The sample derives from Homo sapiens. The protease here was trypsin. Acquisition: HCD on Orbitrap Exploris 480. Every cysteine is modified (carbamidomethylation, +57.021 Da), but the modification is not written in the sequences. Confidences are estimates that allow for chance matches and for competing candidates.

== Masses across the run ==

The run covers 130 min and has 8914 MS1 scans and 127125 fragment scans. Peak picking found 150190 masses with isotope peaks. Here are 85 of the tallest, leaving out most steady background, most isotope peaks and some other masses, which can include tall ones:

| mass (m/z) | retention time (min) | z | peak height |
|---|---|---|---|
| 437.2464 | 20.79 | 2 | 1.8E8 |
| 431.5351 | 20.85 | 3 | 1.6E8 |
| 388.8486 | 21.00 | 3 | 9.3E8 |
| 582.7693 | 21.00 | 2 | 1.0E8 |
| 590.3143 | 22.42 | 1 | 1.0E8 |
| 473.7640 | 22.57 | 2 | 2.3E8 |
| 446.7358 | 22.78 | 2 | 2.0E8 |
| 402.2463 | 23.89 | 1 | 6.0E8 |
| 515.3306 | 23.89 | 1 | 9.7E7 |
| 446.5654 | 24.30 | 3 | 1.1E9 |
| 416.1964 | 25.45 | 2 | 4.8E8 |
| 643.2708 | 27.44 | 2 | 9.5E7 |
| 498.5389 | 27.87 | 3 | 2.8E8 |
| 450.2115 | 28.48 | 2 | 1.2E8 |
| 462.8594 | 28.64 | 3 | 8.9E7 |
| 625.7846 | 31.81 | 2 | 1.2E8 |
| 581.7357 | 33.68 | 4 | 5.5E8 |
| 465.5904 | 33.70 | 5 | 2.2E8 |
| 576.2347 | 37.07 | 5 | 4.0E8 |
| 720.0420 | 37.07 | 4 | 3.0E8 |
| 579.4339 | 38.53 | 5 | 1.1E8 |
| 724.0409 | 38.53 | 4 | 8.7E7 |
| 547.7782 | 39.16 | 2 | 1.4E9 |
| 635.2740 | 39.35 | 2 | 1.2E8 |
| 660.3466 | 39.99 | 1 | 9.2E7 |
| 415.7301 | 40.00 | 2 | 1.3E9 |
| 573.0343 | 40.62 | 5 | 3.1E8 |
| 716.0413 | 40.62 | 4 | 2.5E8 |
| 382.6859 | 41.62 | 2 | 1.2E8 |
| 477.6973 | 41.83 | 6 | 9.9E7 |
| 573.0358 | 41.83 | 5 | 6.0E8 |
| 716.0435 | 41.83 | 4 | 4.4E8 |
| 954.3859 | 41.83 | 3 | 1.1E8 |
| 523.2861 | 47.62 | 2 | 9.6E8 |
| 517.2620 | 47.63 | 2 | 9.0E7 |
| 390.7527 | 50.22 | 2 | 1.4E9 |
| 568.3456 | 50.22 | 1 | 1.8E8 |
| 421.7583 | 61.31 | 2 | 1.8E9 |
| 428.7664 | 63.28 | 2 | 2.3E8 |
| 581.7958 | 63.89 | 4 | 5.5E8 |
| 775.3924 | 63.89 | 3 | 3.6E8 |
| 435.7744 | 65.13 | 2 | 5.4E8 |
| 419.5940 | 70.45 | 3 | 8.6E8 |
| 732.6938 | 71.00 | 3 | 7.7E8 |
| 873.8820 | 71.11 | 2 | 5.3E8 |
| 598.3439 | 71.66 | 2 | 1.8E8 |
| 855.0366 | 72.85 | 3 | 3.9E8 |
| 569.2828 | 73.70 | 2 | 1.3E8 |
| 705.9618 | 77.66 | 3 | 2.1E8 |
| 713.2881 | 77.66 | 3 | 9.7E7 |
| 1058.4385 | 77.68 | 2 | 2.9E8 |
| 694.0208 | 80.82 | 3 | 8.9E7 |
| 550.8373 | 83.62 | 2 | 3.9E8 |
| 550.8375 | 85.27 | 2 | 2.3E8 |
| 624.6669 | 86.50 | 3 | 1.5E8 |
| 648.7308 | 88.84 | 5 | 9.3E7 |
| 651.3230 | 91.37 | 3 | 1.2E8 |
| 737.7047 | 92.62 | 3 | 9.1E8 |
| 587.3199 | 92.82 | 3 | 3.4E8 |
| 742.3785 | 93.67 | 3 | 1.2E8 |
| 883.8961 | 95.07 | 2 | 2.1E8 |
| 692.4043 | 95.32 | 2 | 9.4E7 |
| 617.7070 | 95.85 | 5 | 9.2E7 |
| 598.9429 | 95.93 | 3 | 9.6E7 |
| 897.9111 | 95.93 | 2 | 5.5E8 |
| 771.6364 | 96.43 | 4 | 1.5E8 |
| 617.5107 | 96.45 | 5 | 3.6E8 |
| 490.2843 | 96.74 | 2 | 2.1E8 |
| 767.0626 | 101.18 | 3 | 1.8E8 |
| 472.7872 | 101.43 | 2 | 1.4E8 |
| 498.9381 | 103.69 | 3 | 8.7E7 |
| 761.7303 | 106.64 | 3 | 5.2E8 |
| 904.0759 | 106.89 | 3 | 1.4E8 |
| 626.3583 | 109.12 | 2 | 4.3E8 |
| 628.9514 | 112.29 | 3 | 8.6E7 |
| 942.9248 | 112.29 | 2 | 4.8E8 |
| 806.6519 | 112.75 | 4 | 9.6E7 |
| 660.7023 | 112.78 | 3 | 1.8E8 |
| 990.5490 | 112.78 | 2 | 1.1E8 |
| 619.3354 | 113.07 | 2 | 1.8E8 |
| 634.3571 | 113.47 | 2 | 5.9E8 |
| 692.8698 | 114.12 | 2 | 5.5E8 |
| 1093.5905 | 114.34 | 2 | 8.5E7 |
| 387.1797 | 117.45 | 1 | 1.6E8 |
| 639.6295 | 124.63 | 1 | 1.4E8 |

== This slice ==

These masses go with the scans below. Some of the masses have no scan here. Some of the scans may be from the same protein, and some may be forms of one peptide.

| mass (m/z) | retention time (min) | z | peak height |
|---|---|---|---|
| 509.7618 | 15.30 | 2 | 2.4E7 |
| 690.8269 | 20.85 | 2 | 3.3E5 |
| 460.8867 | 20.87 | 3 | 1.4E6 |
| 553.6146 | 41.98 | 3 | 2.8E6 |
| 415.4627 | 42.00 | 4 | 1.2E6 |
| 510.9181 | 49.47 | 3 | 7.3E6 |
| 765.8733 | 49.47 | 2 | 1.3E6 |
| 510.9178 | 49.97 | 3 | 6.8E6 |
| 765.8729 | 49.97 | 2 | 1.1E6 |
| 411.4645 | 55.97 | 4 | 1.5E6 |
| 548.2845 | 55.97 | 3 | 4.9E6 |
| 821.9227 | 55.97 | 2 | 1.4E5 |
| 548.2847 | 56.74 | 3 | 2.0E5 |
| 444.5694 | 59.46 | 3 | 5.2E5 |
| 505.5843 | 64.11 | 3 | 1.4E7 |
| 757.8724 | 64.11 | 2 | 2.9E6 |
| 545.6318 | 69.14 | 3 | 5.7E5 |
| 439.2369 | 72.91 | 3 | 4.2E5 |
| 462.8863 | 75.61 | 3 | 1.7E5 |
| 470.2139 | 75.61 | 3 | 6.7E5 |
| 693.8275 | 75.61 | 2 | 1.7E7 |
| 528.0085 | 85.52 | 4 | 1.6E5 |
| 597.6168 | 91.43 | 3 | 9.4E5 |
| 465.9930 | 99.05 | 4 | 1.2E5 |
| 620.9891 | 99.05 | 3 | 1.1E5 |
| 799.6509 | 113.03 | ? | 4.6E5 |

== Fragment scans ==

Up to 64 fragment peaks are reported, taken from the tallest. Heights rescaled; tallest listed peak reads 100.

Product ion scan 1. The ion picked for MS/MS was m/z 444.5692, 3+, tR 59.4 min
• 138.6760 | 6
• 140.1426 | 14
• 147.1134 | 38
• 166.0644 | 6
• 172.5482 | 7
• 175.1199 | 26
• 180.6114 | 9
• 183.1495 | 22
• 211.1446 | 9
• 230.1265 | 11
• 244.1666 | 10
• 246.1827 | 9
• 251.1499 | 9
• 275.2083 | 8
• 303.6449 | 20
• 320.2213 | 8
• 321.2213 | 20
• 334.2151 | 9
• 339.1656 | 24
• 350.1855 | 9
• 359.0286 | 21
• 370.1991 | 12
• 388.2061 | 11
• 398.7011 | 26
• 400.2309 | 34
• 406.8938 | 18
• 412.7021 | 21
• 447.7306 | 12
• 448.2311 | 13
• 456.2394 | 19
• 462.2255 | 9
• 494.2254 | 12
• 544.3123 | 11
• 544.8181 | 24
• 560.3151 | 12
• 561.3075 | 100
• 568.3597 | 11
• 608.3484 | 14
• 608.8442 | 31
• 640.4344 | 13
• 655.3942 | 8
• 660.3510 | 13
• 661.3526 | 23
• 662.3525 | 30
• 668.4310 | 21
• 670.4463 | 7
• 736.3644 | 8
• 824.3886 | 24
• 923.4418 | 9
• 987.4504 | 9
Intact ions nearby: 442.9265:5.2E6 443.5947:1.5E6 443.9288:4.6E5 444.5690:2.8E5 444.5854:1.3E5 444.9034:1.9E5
Explained peaks: [(147.11, "y1"), (230.13, "b4²⁺"), (246.18, "y2"), (251.15, "b2"), (303.64, "b5²⁺"), (339.17, "b6²⁺"), (370.20, "b3-H2O"), (388.21, "b3"), (412.70, "b7²⁺"), (494.23, "b8²⁺"), (655.39, "y5"), (824.39, "b7"), (987.45, "b8")]
Best hit: HLHAM[Oxidation]AFYVVK
Match confidence: 99%
Source protein: Mitochondrial assembly of ribosomal large subunit protein 1 (MALSU1, Q96EH3)

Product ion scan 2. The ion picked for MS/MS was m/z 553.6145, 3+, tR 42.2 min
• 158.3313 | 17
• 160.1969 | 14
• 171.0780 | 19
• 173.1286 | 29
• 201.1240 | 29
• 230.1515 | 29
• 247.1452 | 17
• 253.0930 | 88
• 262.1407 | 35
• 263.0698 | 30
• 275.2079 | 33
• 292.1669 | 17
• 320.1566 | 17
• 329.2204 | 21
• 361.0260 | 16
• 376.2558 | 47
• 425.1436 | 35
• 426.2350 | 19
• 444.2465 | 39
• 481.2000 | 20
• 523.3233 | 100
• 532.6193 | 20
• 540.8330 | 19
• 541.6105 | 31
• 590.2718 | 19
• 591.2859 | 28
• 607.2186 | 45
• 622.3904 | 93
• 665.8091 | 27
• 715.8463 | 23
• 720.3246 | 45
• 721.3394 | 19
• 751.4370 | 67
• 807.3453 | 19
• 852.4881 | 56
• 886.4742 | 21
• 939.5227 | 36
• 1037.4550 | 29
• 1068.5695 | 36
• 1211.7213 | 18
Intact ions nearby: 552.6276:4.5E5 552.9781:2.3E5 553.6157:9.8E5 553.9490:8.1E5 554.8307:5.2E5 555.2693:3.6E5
Explained peaks: [(173.13, "internal-TV-CO"), (201.12, "internal-TV"), (230.15, "b2"), (247.15, "internal-VF"), (263.07, "internal-DM[Oxidation]"), (275.21, "y2"), (329.22, "b3"), (376.26, "y3"), (426.24, "b4-H2O"), (444.25, "b4"), (523.32, "y4"), (591.29, "b5"), (622.39, "y5"), (665.81, "y11²⁺"), (720.32, "b6"), (751.44, "y6"), (807.35, "b7"), (852.49, "y7"), (939.52, "y8"), (1037.46, "b9"), (1068.57, "y9")]
Best hit: KTVDM[Oxidation]ESTEVFTKK
Match confidence: 99%
Source protein: Alpha-S2-casein (CSN1S2, P02663, Bos taurus), a common contaminant

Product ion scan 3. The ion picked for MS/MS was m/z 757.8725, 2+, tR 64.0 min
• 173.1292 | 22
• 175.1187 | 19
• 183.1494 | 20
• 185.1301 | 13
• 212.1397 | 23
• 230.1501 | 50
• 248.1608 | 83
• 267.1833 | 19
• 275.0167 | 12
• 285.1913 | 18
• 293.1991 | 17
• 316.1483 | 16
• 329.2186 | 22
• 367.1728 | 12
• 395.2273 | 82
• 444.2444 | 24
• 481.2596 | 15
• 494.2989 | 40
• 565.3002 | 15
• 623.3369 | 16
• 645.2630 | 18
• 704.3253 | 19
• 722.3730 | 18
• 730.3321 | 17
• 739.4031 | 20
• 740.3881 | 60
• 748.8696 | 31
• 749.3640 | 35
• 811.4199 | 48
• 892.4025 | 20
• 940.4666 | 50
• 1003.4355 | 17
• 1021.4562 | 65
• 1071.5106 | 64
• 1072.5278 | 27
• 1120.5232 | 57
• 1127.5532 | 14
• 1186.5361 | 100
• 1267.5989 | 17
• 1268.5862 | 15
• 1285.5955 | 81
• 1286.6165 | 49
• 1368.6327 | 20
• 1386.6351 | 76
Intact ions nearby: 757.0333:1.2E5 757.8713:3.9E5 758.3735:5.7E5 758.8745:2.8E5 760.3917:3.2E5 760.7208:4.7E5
Relative to scan 2, this peptide measures about 144.09 Da lighter. Recurring here: that scan's b2, b3 and b4.
Explained peaks: [(212.14, "b2-H2O"), (230.15, "b2"), (248.16, "y2"), (316.15, "internal-TVD"), (329.22, "b3"), (395.23, "y3"), (444.24, "b4"), (494.30, "y4"), (623.34, "y5"), (704.33, "b6"), (748.87, "precursor-H2O²⁺"), (749.36, "precursor-NH3²⁺"), (811.42, "y7"), (892.40, "b8"), (940.47, "y8"), (1003.44, "b9-H2O"), (1021.46, "b9"), (1071.51, "y9"), (1120.52, "b10"), (1186.54, "y10"), (1267.60, "b11"), (1268.59, "y11-NH3"), (1285.60, "y11"), (1368.63, "b12"), (1386.64, "y12")]
Best hit: KTVDMESTEVFTK
Match confidence: 99%
Source protein: Alpha-S2-casein (CSN1S2, P02663, Bos taurus), a common contaminant

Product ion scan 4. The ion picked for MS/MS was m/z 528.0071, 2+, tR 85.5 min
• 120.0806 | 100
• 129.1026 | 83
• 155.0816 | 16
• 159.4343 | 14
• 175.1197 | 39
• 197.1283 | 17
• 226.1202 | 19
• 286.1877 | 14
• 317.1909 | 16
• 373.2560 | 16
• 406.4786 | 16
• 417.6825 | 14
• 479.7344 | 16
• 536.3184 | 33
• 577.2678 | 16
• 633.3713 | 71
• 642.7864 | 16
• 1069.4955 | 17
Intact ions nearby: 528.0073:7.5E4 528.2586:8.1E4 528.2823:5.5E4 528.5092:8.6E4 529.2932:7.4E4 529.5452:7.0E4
Explained peaks: -
Best hit: no peptide assigned

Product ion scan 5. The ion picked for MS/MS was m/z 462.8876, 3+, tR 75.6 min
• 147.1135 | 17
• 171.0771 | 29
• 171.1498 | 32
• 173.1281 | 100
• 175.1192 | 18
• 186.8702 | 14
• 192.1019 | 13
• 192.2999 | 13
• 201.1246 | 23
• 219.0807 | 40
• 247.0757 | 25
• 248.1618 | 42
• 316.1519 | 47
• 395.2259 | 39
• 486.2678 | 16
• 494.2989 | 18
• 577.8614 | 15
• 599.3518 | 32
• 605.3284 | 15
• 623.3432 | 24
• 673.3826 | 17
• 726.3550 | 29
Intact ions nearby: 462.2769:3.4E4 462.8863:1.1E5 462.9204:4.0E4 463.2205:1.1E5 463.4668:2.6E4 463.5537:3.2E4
Relative to scan 3, this peptide measures about 128.09 Da lighter. Shared peaks include scan 3's y2, y4 and y5. Shifted by that mass: scan 3's b3 to 201.12 (b2 here), b4 to 316.15 (b3 here).
Explained peaks: [(147.11, "y1"), (173.13, "a2"), (201.12, "b2"), (219.08, "internal-DM-CO"), (247.08, "internal-DM"), (248.16, "y2"), (316.15, "b3"), (494.30, "y4"), (605.33, "y5-H2O"), (623.34, "y5")]
Best hit: TVDMESTEVFTK
Match confidence: 99%
Source protein: Alpha-S2-casein (CSN1S2, P02663, Bos taurus), a common contaminant

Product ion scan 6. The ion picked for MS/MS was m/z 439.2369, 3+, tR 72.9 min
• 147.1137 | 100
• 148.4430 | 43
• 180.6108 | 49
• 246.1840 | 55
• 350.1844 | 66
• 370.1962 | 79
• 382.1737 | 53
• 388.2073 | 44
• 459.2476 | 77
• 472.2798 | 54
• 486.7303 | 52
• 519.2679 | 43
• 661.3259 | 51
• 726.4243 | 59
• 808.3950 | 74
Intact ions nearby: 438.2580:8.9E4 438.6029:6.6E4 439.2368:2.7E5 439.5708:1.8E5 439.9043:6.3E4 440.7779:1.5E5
Compared with scan 1, the neutral mass is about 16.00 Da lighter. The peaks in common include that scan's b3, y1 and y2. Shifted by that mass: scan 1's b7 to 808.40.
Explained peaks: [(147.11, "y1"), (246.18, "y2"), (370.20, "b3-H2O"), (388.21, "b3"), (459.25, "b4"), (661.33, "b6"), (726.42, "y6"), (808.40, "b7")]
Best hit: HLHAMAFYVVK
Match confidence: 99%
Source protein: Mitochondrial assembly of ribosomal large subunit protein 1 (MALSU1, Q96EH3)

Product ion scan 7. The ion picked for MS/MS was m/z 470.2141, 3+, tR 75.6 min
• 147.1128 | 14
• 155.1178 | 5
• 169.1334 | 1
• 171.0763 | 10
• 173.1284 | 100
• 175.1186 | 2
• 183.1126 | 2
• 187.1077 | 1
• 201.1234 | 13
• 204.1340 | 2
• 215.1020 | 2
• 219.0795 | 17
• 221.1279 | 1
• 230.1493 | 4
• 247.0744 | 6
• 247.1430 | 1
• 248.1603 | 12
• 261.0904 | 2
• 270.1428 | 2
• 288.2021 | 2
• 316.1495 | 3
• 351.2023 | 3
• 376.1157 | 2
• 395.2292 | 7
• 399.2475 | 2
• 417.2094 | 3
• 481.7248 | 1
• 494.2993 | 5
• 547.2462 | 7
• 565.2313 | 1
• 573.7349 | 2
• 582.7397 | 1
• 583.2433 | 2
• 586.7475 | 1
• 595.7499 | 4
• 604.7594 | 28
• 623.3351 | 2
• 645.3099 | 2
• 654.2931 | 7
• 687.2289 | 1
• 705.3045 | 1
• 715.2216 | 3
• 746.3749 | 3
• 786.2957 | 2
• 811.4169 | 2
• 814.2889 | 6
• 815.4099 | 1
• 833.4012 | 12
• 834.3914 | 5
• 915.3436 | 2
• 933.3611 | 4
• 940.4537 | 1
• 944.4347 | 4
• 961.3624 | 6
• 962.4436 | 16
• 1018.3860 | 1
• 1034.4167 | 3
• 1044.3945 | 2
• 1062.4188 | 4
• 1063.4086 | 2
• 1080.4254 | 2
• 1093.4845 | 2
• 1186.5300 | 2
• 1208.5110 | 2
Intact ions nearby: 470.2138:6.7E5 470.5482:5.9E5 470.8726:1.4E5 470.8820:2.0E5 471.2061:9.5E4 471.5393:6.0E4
Explained peaks: -
Best hit: no confident match

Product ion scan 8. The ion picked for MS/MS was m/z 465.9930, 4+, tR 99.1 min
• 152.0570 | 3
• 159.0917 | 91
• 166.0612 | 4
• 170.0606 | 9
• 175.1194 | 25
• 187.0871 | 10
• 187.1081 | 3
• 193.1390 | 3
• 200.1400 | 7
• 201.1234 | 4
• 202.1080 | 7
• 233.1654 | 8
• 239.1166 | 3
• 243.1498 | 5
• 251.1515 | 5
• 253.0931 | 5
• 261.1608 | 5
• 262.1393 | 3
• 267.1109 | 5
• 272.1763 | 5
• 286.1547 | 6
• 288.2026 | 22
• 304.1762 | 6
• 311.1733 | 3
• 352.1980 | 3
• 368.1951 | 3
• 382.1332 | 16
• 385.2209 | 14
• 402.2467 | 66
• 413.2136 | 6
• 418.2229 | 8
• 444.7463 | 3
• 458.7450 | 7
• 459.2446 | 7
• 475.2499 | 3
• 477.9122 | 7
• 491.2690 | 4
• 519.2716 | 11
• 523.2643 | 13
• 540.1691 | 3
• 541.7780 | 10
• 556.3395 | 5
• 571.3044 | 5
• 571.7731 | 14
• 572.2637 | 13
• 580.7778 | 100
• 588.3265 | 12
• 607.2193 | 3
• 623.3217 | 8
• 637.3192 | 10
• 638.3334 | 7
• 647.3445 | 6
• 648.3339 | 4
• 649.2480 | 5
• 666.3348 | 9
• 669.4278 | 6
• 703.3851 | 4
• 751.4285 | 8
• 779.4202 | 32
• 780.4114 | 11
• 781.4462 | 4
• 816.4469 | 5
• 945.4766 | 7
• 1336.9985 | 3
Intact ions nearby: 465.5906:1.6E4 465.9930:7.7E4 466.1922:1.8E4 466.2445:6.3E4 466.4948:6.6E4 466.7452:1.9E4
Explained peaks: [(159.09, "imm. W"), (175.12, "y1"), (233.17, "internal-FI-CO"), (251.15, "internal-IH"), (261.16, "internal-FI"), (267.11, "internal-HE"), (286.15, "y4-NH3²⁺"), (288.20, "y2"), (304.18, "b2"), (382.13, "internal-HED"), (385.22, "y3-NH3"), (402.25, "y3"), (418.22, "b3"), (458.75, "b7²⁺"), (459.24, "b7²⁺ isotope"), (519.27, "b4"), (523.26, "b8²⁺"), (541.78, "y8²⁺"), (571.30, "y4-NH3"), (571.77, "b9-H2O²⁺"), (572.26, "b9-NH3²⁺"), (580.78, "b9²⁺"), (588.33, "y4"), (637.32, "b10²⁺"), (648.33, "b5-H2O"), (666.33, "b5"), (751.43, "a6"), (779.42, "b6"), (816.45, "y6"), (945.48, "y7")]
Best hit: RFNTFIHEDIWNIR
Match confidence: 99%
Source protein: Ribonuclease 4 (RNASE4, P34096)

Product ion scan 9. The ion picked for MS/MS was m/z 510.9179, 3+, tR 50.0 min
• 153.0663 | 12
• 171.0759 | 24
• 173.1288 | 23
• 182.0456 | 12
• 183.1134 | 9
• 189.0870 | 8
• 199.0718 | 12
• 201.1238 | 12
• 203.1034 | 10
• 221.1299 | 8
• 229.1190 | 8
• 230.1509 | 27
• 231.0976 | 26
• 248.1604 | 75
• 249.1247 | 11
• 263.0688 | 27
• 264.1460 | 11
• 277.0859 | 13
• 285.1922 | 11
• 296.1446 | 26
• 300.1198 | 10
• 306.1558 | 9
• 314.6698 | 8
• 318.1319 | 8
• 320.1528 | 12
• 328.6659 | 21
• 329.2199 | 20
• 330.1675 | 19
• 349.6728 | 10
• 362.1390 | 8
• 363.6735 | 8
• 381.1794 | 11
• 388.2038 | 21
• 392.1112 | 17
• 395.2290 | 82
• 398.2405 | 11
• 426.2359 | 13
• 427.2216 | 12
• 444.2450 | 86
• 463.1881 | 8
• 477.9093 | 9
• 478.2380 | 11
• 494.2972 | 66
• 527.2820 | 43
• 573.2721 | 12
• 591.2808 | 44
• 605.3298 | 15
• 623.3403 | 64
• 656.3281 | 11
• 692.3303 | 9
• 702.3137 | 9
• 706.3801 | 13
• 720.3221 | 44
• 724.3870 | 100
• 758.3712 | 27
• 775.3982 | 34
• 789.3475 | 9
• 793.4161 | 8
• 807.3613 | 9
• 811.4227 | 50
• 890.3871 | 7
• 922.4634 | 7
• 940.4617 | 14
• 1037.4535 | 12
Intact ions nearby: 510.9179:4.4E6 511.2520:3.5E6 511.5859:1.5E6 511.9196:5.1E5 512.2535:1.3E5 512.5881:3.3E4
Against scan 3, the neutral mass is about 16.00 Da heavier. The peaks in common include that scan's b3, b4, y2, y3, y4, y5, y7 and y8. Moved by the same mass: scan 3's b6 to 720.32, b9 to 1037.45.
Explained peaks: [(171.08, "internal-ST-H2O"), (173.13, "internal-TV-CO"), (183.11, "internal-TV-H2O"), (189.09, "internal-ST"), (201.12, "internal-TV"), (203.10, "internal-TE-CO"), (221.13, "internal-FT-CO"), (229.12, "internal-EV"), (230.15, "b2"), (231.10, "internal-TE"), (248.16, "y2"), (249.12, "internal-FT"), (263.07, "internal-DM[Oxidation]"), (277.09, "internal-M[Oxidation]E"), (296.14, "b5²⁺"), (300.12, "internal-EST-H2O"), (318.13, "internal-EST"), (329.22, "b3"), (330.17, "internal-TEV"), (362.14, "internal-VDM[Oxidation]"), (392.11, "internal-DM[Oxidation]E"), (395.23, "y3"), (426.24, "b4-H2O"), (427.22, "b4-NH3"), (444.25, "b4"), (463.19, "internal-TVDM[Oxidation]"), (494.30, "y4"), (527.28, "b5-CH4SO"), (573.27, "b5-H2O"), (591.28, "b5"), (605.33, "y5-H2O"), (623.34, "y5"), (656.33, "b6-CH4SO"), (692.33, "a6"), (702.31, "b6-H2O"), (706.38, "y6-H2O"), (720.32, "b6"), (724.39, "y6"), (789.35, "b7-H2O"), (793.42, "y7-H2O"), (807.36, "b7"), (811.42, "y7"), (890.39, "b8-H2O"), (940.46, "y8"), (1037.45, "b9")]
Best hit: KTVDM[Oxidation]ESTEVFTK
Match confidence: 99%
Source protein: Alpha-S2-casein (CSN1S2, P02663, Bos taurus), a common contaminant

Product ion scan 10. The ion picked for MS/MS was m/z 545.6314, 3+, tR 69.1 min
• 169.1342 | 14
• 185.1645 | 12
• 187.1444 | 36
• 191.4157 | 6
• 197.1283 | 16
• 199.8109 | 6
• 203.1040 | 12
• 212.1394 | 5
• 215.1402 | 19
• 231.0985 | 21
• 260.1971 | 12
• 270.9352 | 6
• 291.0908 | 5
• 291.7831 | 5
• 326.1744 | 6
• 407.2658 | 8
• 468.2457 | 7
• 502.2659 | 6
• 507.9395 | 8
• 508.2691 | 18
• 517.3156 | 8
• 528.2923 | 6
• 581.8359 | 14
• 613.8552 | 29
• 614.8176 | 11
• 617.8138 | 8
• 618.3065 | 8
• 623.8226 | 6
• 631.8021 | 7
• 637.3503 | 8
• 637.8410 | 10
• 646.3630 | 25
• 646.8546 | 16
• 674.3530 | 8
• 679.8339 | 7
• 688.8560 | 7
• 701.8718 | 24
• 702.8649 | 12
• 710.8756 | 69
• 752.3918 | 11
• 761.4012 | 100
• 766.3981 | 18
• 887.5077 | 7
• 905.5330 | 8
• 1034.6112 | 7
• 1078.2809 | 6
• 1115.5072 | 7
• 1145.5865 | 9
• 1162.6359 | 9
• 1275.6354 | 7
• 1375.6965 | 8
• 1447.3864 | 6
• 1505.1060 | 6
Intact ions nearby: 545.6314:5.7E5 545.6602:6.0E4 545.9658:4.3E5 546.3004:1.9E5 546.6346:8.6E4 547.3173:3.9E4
Explained peaks: [(187.14, "a2"), (197.13, "b2-H2O"), (203.10, "internal-TE-CO"), (215.14, "b2"), (231.10, "internal-TE"), (260.20, "y2"), (326.17, "b3-H2O"), (407.27, "y3"), (507.94, "y12³⁺"), (517.32, "y8²⁺"), (528.29, "internal-EKNR"), (581.84, "y9²⁺"), (614.82, "b10²⁺"), (637.35, "y10-H2O²⁺"), (637.84, "y10-NH3²⁺"), (646.36, "y10²⁺"), (679.83, "b11-NH3²⁺"), (701.87, "y11-H2O²⁺"), (710.88, "y11²⁺"), (752.39, "y12-H2O²⁺"), (761.40, "y12²⁺"), (905.53, "y7"), (1162.64, "y9"), (1375.70, "b11")]
Best hit: LTEEEKNRLN[Deamidated]FLK
Match confidence: 55%
Alternative assignments: LTEEEKN[Deamidated]RLNFLK, 45%
Same sequence; the site is what is uncertain.
Source protein: Alpha-S2-casein (CSN1S2, P02663, Bos taurus), a common contaminant

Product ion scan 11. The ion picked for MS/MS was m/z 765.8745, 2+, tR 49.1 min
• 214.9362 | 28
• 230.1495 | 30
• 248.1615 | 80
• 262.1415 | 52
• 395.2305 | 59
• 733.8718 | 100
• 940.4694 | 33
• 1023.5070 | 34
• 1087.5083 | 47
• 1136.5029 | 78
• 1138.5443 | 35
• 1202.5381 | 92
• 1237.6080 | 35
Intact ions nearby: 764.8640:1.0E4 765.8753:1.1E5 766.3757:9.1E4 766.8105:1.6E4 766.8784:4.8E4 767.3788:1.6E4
The same neutral mass as scan 9, in a different charge state. The peaks in common include that scan's b2, y2, y3 and y8.
Explained peaks: [(230.15, "b2"), (248.16, "y2"), (395.23, "y3"), (733.87, "precursor-CH4SO²⁺"), (940.47, "y8"), (1023.51, "y9-CH4SO"), (1087.51, "y9"), (1136.50, "b10"), (1202.54, "y10")]
Best hit: KTVDM[Oxidation]ESTEVFTK
Match confidence: 99%
Source protein: Alpha-S2-casein (CSN1S2, P02663, Bos taurus), a common contaminant

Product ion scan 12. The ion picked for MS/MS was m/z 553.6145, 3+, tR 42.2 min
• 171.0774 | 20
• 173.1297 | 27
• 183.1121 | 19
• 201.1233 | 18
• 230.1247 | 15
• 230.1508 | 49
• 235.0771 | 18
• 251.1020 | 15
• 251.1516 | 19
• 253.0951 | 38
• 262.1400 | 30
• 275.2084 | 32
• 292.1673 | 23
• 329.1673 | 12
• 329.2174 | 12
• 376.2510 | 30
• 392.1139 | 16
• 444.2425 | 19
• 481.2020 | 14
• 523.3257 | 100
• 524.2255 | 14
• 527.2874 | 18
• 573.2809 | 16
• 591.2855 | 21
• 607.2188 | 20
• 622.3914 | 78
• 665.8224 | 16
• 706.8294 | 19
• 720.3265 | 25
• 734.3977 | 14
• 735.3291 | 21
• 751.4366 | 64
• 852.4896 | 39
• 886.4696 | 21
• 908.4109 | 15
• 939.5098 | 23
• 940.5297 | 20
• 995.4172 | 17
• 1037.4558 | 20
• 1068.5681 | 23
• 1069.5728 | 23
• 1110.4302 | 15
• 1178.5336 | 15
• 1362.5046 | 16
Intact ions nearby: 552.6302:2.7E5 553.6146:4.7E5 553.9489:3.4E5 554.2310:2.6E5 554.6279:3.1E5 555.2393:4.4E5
Same precursor as scan 2 and at about the same time. Recurring here: that scan's y3, y4, y5, y6, y7, y8, y9 and y11²⁺.
Explained peaks: [(173.13, "internal-TV-CO"), (183.11, "internal-TV-H2O"), (201.12, "internal-TV"), (230.15, "b2"), (275.21, "y2"), (329.22, "b3"), (376.25, "y3"), (392.11, "internal-DM[Oxidation]E"), (444.24, "b4"), (523.33, "y4"), (527.29, "b5-CH4SO"), (573.28, "b5-H2O"), (591.29, "b5"), (622.39, "y5"), (665.82, "y11²⁺"), (706.83, "y12-NH3²⁺"), (720.33, "b6"), (734.40, "y6-NH3"), (751.44, "y6"), (852.49, "y7"), (908.41, "b8"), (939.51, "y8"), (1037.46, "b9"), (1068.57, "y9"), (1069.57, "y9 isotope")]
Best hit: KTVDM[Oxidation]ESTEVFTKK
Match confidence: 99%
Source protein: Alpha-S2-casein (CSN1S2, P02663, Bos taurus), a common contaminant

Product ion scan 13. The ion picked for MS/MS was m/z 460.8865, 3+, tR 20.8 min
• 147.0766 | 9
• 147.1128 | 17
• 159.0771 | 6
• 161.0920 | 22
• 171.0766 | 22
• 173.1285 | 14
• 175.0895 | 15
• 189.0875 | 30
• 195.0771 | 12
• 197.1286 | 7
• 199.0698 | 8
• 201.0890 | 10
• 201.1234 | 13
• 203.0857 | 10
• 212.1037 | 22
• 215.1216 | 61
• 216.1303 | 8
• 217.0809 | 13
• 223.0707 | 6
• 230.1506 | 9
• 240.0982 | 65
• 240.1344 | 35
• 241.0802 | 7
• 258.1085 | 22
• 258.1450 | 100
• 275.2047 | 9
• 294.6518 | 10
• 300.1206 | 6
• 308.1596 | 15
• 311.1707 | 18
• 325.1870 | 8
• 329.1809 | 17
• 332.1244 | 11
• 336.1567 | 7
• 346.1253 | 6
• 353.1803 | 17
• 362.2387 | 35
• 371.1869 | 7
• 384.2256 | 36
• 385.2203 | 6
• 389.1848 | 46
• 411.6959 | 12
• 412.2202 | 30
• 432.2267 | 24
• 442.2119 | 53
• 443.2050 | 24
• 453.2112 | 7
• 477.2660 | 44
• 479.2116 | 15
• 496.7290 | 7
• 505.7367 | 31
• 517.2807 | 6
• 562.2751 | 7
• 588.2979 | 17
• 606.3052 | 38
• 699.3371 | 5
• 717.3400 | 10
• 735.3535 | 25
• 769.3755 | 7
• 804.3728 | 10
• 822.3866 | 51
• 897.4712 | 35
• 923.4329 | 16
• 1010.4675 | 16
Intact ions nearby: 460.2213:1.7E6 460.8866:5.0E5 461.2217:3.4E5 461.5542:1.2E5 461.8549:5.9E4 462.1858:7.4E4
Explained peaks: [(147.11, "y1"), (240.10, "b2-H2O"), (241.08, "b2-NH3"), (258.11, "b2"), (275.20, "y2"), (294.65, "y5-H2O²⁺"), (311.17, "internal-QLS-H2O"), (329.18, "internal-QLS"), (346.13, "internal-SEE"), (353.18, "b3-H2O"), (362.24, "y3"), (371.19, "b3"), (411.70, "y7²⁺"), (453.21, "y8-H2O²⁺"), (477.27, "y4"), (496.73, "y9-H2O²⁺"), (505.74, "y9²⁺"), (562.28, "y10²⁺"), (588.30, "y5-H2O"), (606.31, "y5"), (717.34, "y6-H2O"), (735.35, "y6"), (804.37, "y7-H2O"), (822.39, "y7"), (923.43, "y8"), (1010.47, "y9")]
Best hit: EQLSTSEEN[Deamidated]SKK
Match confidence: 99%
Source protein: Alpha-S2-casein (CSN1S2, P02663, Bos taurus), a common contaminant

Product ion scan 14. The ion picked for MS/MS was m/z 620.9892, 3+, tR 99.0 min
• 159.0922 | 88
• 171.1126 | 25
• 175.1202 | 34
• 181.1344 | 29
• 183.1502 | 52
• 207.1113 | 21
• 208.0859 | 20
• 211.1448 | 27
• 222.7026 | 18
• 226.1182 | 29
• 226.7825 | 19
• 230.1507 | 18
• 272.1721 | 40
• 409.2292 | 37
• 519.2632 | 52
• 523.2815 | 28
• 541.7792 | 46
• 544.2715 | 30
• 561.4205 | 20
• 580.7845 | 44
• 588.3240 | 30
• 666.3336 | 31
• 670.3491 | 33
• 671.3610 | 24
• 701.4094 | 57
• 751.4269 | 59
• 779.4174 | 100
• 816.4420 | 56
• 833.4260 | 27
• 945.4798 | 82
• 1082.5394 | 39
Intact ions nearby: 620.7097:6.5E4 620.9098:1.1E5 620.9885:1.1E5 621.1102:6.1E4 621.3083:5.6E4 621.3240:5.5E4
Same neutral mass as scan 8, in a different charge state and at about the same time. The peaks in common include scan 8's b5, b6, b9²⁺, y1, y4, y6, y7 and y8²⁺.
Explained peaks: [(159.09, "imm. W"), (175.12, "y1"), (519.26, "b4"), (541.78, "y8²⁺"), (580.78, "b9²⁺"), (588.32, "y4"), (666.33, "b5"), (701.41, "y5"), (751.43, "a6"), (779.42, "b6"), (816.44, "y6"), (945.48, "y7"), (1082.54, "y8")]
Best hit: RFNTFIHEDIWNIR
Match confidence: 99%
Source protein: Ribonuclease 4 (RNASE4, P34096)

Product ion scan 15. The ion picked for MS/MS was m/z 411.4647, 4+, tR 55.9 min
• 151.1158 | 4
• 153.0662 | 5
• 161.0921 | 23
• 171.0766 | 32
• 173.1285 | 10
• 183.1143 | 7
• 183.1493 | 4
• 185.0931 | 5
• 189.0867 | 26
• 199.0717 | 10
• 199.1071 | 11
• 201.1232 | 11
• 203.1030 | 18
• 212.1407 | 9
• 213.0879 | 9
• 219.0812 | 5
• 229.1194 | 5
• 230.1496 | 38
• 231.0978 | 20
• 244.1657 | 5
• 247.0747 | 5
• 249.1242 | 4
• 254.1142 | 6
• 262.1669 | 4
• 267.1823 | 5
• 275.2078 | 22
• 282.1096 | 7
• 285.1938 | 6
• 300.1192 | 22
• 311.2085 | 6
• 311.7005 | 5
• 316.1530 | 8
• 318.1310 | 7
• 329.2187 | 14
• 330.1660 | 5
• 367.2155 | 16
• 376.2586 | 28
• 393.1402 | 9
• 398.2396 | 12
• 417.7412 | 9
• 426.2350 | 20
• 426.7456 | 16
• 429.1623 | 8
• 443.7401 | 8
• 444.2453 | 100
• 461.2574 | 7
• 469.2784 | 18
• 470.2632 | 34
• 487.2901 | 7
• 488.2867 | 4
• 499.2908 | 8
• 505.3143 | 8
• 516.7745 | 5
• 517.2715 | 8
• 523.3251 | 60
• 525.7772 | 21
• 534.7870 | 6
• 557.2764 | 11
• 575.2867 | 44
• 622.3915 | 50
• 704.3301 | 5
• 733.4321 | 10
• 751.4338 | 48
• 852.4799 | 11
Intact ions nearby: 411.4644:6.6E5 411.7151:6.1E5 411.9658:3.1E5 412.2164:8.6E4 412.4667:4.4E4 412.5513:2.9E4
Compared with scan 2, the neutral mass is about 15.99 Da lighter. The peaks in common include that scan's b3, b4, y2, y3, y4, y5, y6 and y7. Moved by the same mass: scan 2's b5 to 575.29, b6 to 704.33.
Explained peaks: [(161.09, "internal-ST-CO"), (171.08, "internal-ST-H2O"), (173.13, "internal-TV-CO"), (183.11, "internal-TV-H2O"), (189.09, "internal-ST"), (201.12, "internal-TV"), (203.10, "internal-TE-CO"), (212.14, "b2-H2O"), (213.09, "internal-TE-H2O"), (219.08, "internal-DM-CO"), (229.12, "internal-EV"), (230.15, "b2"), (231.10, "internal-TE"), (247.07, "internal-DM"), (249.12, "internal-FT"), (262.17, "y4²⁺"), (275.21, "y2"), (300.12, "internal-EST-H2O"), (311.21, "b3-H2O"), (311.70, "y5²⁺"), (316.15, "internal-TVD"), (318.13, "internal-EST"), (329.22, "b3"), (330.17, "internal-TEV"), (367.22, "y6-H2O²⁺"), (376.26, "y3"), (417.74, "y7-H2O²⁺"), (426.24, "b4-H2O"), (426.75, "y7²⁺"), (444.25, "b4"), (461.26, "y8-H2O²⁺"), (470.26, "y8²⁺"), (505.31, "y4-H2O"), (523.33, "y4"), (525.78, "y9-H2O²⁺"), (534.79, "y9²⁺"), (557.28, "b5-H2O"), (575.29, "b5"), (622.39, "y5"), (704.33, "b6"), (733.43, "y6-H2O"), (751.43, "y6"), (852.48, "y7")]
Best hit: KTVDMESTEVFTKK
Match confidence: 99%
Source protein: Alpha-S2-casein (CSN1S2, P02663, Bos taurus), a common contaminant

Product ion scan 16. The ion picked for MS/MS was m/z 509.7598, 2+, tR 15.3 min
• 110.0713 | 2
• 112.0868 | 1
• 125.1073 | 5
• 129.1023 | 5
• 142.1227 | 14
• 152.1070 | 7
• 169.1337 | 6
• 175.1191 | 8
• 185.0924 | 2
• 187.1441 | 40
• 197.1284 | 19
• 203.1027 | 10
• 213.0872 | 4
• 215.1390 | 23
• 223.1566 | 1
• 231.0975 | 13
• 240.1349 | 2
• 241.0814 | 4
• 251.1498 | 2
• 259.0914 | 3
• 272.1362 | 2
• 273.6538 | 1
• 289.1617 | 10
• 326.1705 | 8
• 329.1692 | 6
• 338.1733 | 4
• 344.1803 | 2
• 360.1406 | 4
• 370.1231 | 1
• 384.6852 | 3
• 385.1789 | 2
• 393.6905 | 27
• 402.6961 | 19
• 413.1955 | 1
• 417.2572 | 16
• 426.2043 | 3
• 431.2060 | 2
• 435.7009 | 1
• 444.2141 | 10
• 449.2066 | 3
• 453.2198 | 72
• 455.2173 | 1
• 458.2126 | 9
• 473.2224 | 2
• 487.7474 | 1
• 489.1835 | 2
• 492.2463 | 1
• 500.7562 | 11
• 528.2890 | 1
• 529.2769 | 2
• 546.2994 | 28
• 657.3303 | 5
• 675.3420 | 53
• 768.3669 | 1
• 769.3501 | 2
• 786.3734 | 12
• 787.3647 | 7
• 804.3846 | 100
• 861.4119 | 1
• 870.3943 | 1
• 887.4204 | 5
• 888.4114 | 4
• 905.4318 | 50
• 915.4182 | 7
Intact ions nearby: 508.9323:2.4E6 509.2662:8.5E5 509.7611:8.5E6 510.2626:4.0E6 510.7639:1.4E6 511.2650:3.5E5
Explained peaks: [(112.09, "imm. R-NH3"), (175.12, "y1"), (187.14, "a2"), (197.13, "b2-H2O"), (203.10, "internal-TE-CO"), (213.09, "internal-TE-H2O"), (215.14, "b2"), (231.10, "internal-TE"), (241.08, "internal-EE-H2O"), (259.09, "internal-EE"), (272.14, "y2-NH3"), (273.65, "y4²⁺"), (289.16, "y2"), (326.17, "b3-H2O"), (329.17, "y5-H2O²⁺"), (338.17, "y5²⁺"), (344.18, "b3"), (360.14, "internal-TEE"), (393.69, "y6-H2O²⁺"), (402.70, "y6²⁺"), (417.26, "y3"), (444.21, "y7-H2O²⁺"), (453.22, "y7²⁺"), (455.22, "b4-H2O"), (473.22, "b4"), (489.18, "internal-TEEE"), (500.76, "precursor-H2O²⁺"), (528.29, "y4-H2O"), (529.28, "y4-NH3"), (546.30, "y4"), (657.33, "y5-H2O"), (675.34, "y5"), (786.37, "y6-H2O"), (787.36, "y6-NH3"), (804.38, "y6"), (887.42, "y7-H2O"), (888.41, "y7-NH3"), (905.43, "y7")]
Best hit: LTEEEKNR
Match confidence: 99%
Source protein: Alpha-S2-casein (CSN1S2, P02663, Bos taurus), a common contaminant

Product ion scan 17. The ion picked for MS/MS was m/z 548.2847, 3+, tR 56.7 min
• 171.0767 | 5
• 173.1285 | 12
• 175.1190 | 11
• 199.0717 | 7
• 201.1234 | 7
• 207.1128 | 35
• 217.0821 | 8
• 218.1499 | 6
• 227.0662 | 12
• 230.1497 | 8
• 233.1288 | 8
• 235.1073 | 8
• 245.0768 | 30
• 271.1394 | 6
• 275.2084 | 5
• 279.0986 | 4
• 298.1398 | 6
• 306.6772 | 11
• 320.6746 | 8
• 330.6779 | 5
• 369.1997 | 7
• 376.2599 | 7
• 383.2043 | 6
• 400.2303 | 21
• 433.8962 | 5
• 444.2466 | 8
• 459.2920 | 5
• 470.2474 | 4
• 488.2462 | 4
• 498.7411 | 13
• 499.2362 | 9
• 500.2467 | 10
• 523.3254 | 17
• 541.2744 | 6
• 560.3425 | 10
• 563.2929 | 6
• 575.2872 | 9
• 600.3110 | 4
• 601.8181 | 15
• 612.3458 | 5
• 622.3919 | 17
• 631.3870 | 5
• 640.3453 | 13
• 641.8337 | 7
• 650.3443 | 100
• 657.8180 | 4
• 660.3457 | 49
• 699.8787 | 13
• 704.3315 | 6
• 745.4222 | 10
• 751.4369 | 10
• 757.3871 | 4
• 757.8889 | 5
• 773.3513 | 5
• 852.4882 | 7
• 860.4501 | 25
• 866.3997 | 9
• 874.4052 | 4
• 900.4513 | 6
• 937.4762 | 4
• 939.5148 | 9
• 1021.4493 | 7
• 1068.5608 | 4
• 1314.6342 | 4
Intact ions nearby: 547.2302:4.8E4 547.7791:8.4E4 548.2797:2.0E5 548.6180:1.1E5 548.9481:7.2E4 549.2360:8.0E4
The same neutral mass as scan 15, in a different charge state. The peaks in common include that scan's b5, b6, y2, y3, y4, y5, y6 and y7.
Explained peaks: [(230.15, "b2"), (275.21, "y2"), (376.26, "y3"), (444.25, "b4"), (523.33, "y4"), (575.29, "b5"), (600.31, "y10²⁺"), (622.39, "y5"), (657.82, "y11²⁺"), (704.33, "b6"), (751.44, "y6"), (757.89, "y13²⁺"), (773.35, "b7-H2O"), (852.49, "y7"), (874.41, "b8-H2O"), (939.51, "y8"), (1021.45, "b9"), (1068.56, "y9"), (1314.63, "y11")]
Best hit: KTVDMESTEVFTKK
Match confidence: 99%
Source protein: Alpha-S2-casein (CSN1S2, P02663, Bos taurus), a common contaminant

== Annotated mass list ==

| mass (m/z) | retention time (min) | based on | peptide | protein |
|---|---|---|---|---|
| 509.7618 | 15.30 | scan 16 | LTEEEKNR | CSN1S2 of Bos taurus, a contaminant |
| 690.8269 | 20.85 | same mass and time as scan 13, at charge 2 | EQLSTSEEN[Deamidated]SKK | CSN1S2 of Bos taurus, a contaminant |
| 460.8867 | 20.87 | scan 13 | EQLSTSEEN[Deamidated]SKK | CSN1S2 of Bos taurus, a contaminant |
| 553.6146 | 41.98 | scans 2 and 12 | KTVDM[Oxidation]ESTEVFTKK | CSN1S2 of Bos taurus, a contaminant |
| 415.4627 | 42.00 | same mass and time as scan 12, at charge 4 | KTVDM[Oxidation]ESTEVFTKK | CSN1S2 of Bos taurus, a contaminant |
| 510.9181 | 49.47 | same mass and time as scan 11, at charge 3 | KTVDM[Oxidation]ESTEVFTK | CSN1S2 of Bos taurus, a contaminant |
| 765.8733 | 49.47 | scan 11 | KTVDM[Oxidation]ESTEVFTK | CSN1S2 of Bos taurus, a contaminant |
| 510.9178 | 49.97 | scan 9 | KTVDM[Oxidation]ESTEVFTK | CSN1S2 of Bos taurus, a contaminant |
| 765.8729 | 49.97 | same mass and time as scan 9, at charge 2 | KTVDM[Oxidation]ESTEVFTK | CSN1S2 of Bos taurus, a contaminant |
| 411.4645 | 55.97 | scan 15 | KTVDMESTEVFTKK | CSN1S2 of Bos taurus, a contaminant |
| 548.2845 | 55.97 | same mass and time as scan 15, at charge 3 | KTVDMESTEVFTKK | CSN1S2 of Bos taurus, a contaminant |
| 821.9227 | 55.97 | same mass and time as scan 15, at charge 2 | KTVDMESTEVFTKK | CSN1S2 of Bos taurus, a contaminant |
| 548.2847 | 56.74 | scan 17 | KTVDMESTEVFTKK | CSN1S2 of Bos taurus, a contaminant |
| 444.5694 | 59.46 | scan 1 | HLHAM[Oxidation]AFYVVK | MALSU1 |
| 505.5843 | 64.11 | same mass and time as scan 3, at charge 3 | KTVDMESTEVFTK | CSN1S2 of Bos taurus, a contaminant |
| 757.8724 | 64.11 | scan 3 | KTVDMESTEVFTK | CSN1S2 of Bos taurus, a contaminant |
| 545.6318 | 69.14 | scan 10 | LTEEEKNRLN[Deamidated]FLK (site uncertain) | CSN1S2 of Bos taurus, a contaminant |
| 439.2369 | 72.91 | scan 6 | HLHAMAFYVVK | MALSU1 |
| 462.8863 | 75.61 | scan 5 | TVDMESTEVFTK | CSN1S2 of Bos taurus, a contaminant |
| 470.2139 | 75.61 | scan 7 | unknown | - |
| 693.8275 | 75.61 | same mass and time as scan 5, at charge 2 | TVDMESTEVFTK | CSN1S2 of Bos taurus, a contaminant |
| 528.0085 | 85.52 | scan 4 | unknown | - |
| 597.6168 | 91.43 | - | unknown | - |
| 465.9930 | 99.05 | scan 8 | RFNTFIHEDIWNIR | RNASE4 |
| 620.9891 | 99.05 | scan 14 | RFNTFIHEDIWNIR | RNASE4 |
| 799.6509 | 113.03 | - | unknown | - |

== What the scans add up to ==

- Scans 2, 3, 5, 9, 10, 11, 12, 13, 15, 16 and 17: 6 peptides of Alpha-S2-casein (CSN1S2, P02663, Bos taurus), a common contaminant. These scans cover residues 141-165 and 168-180 of its 222 residues.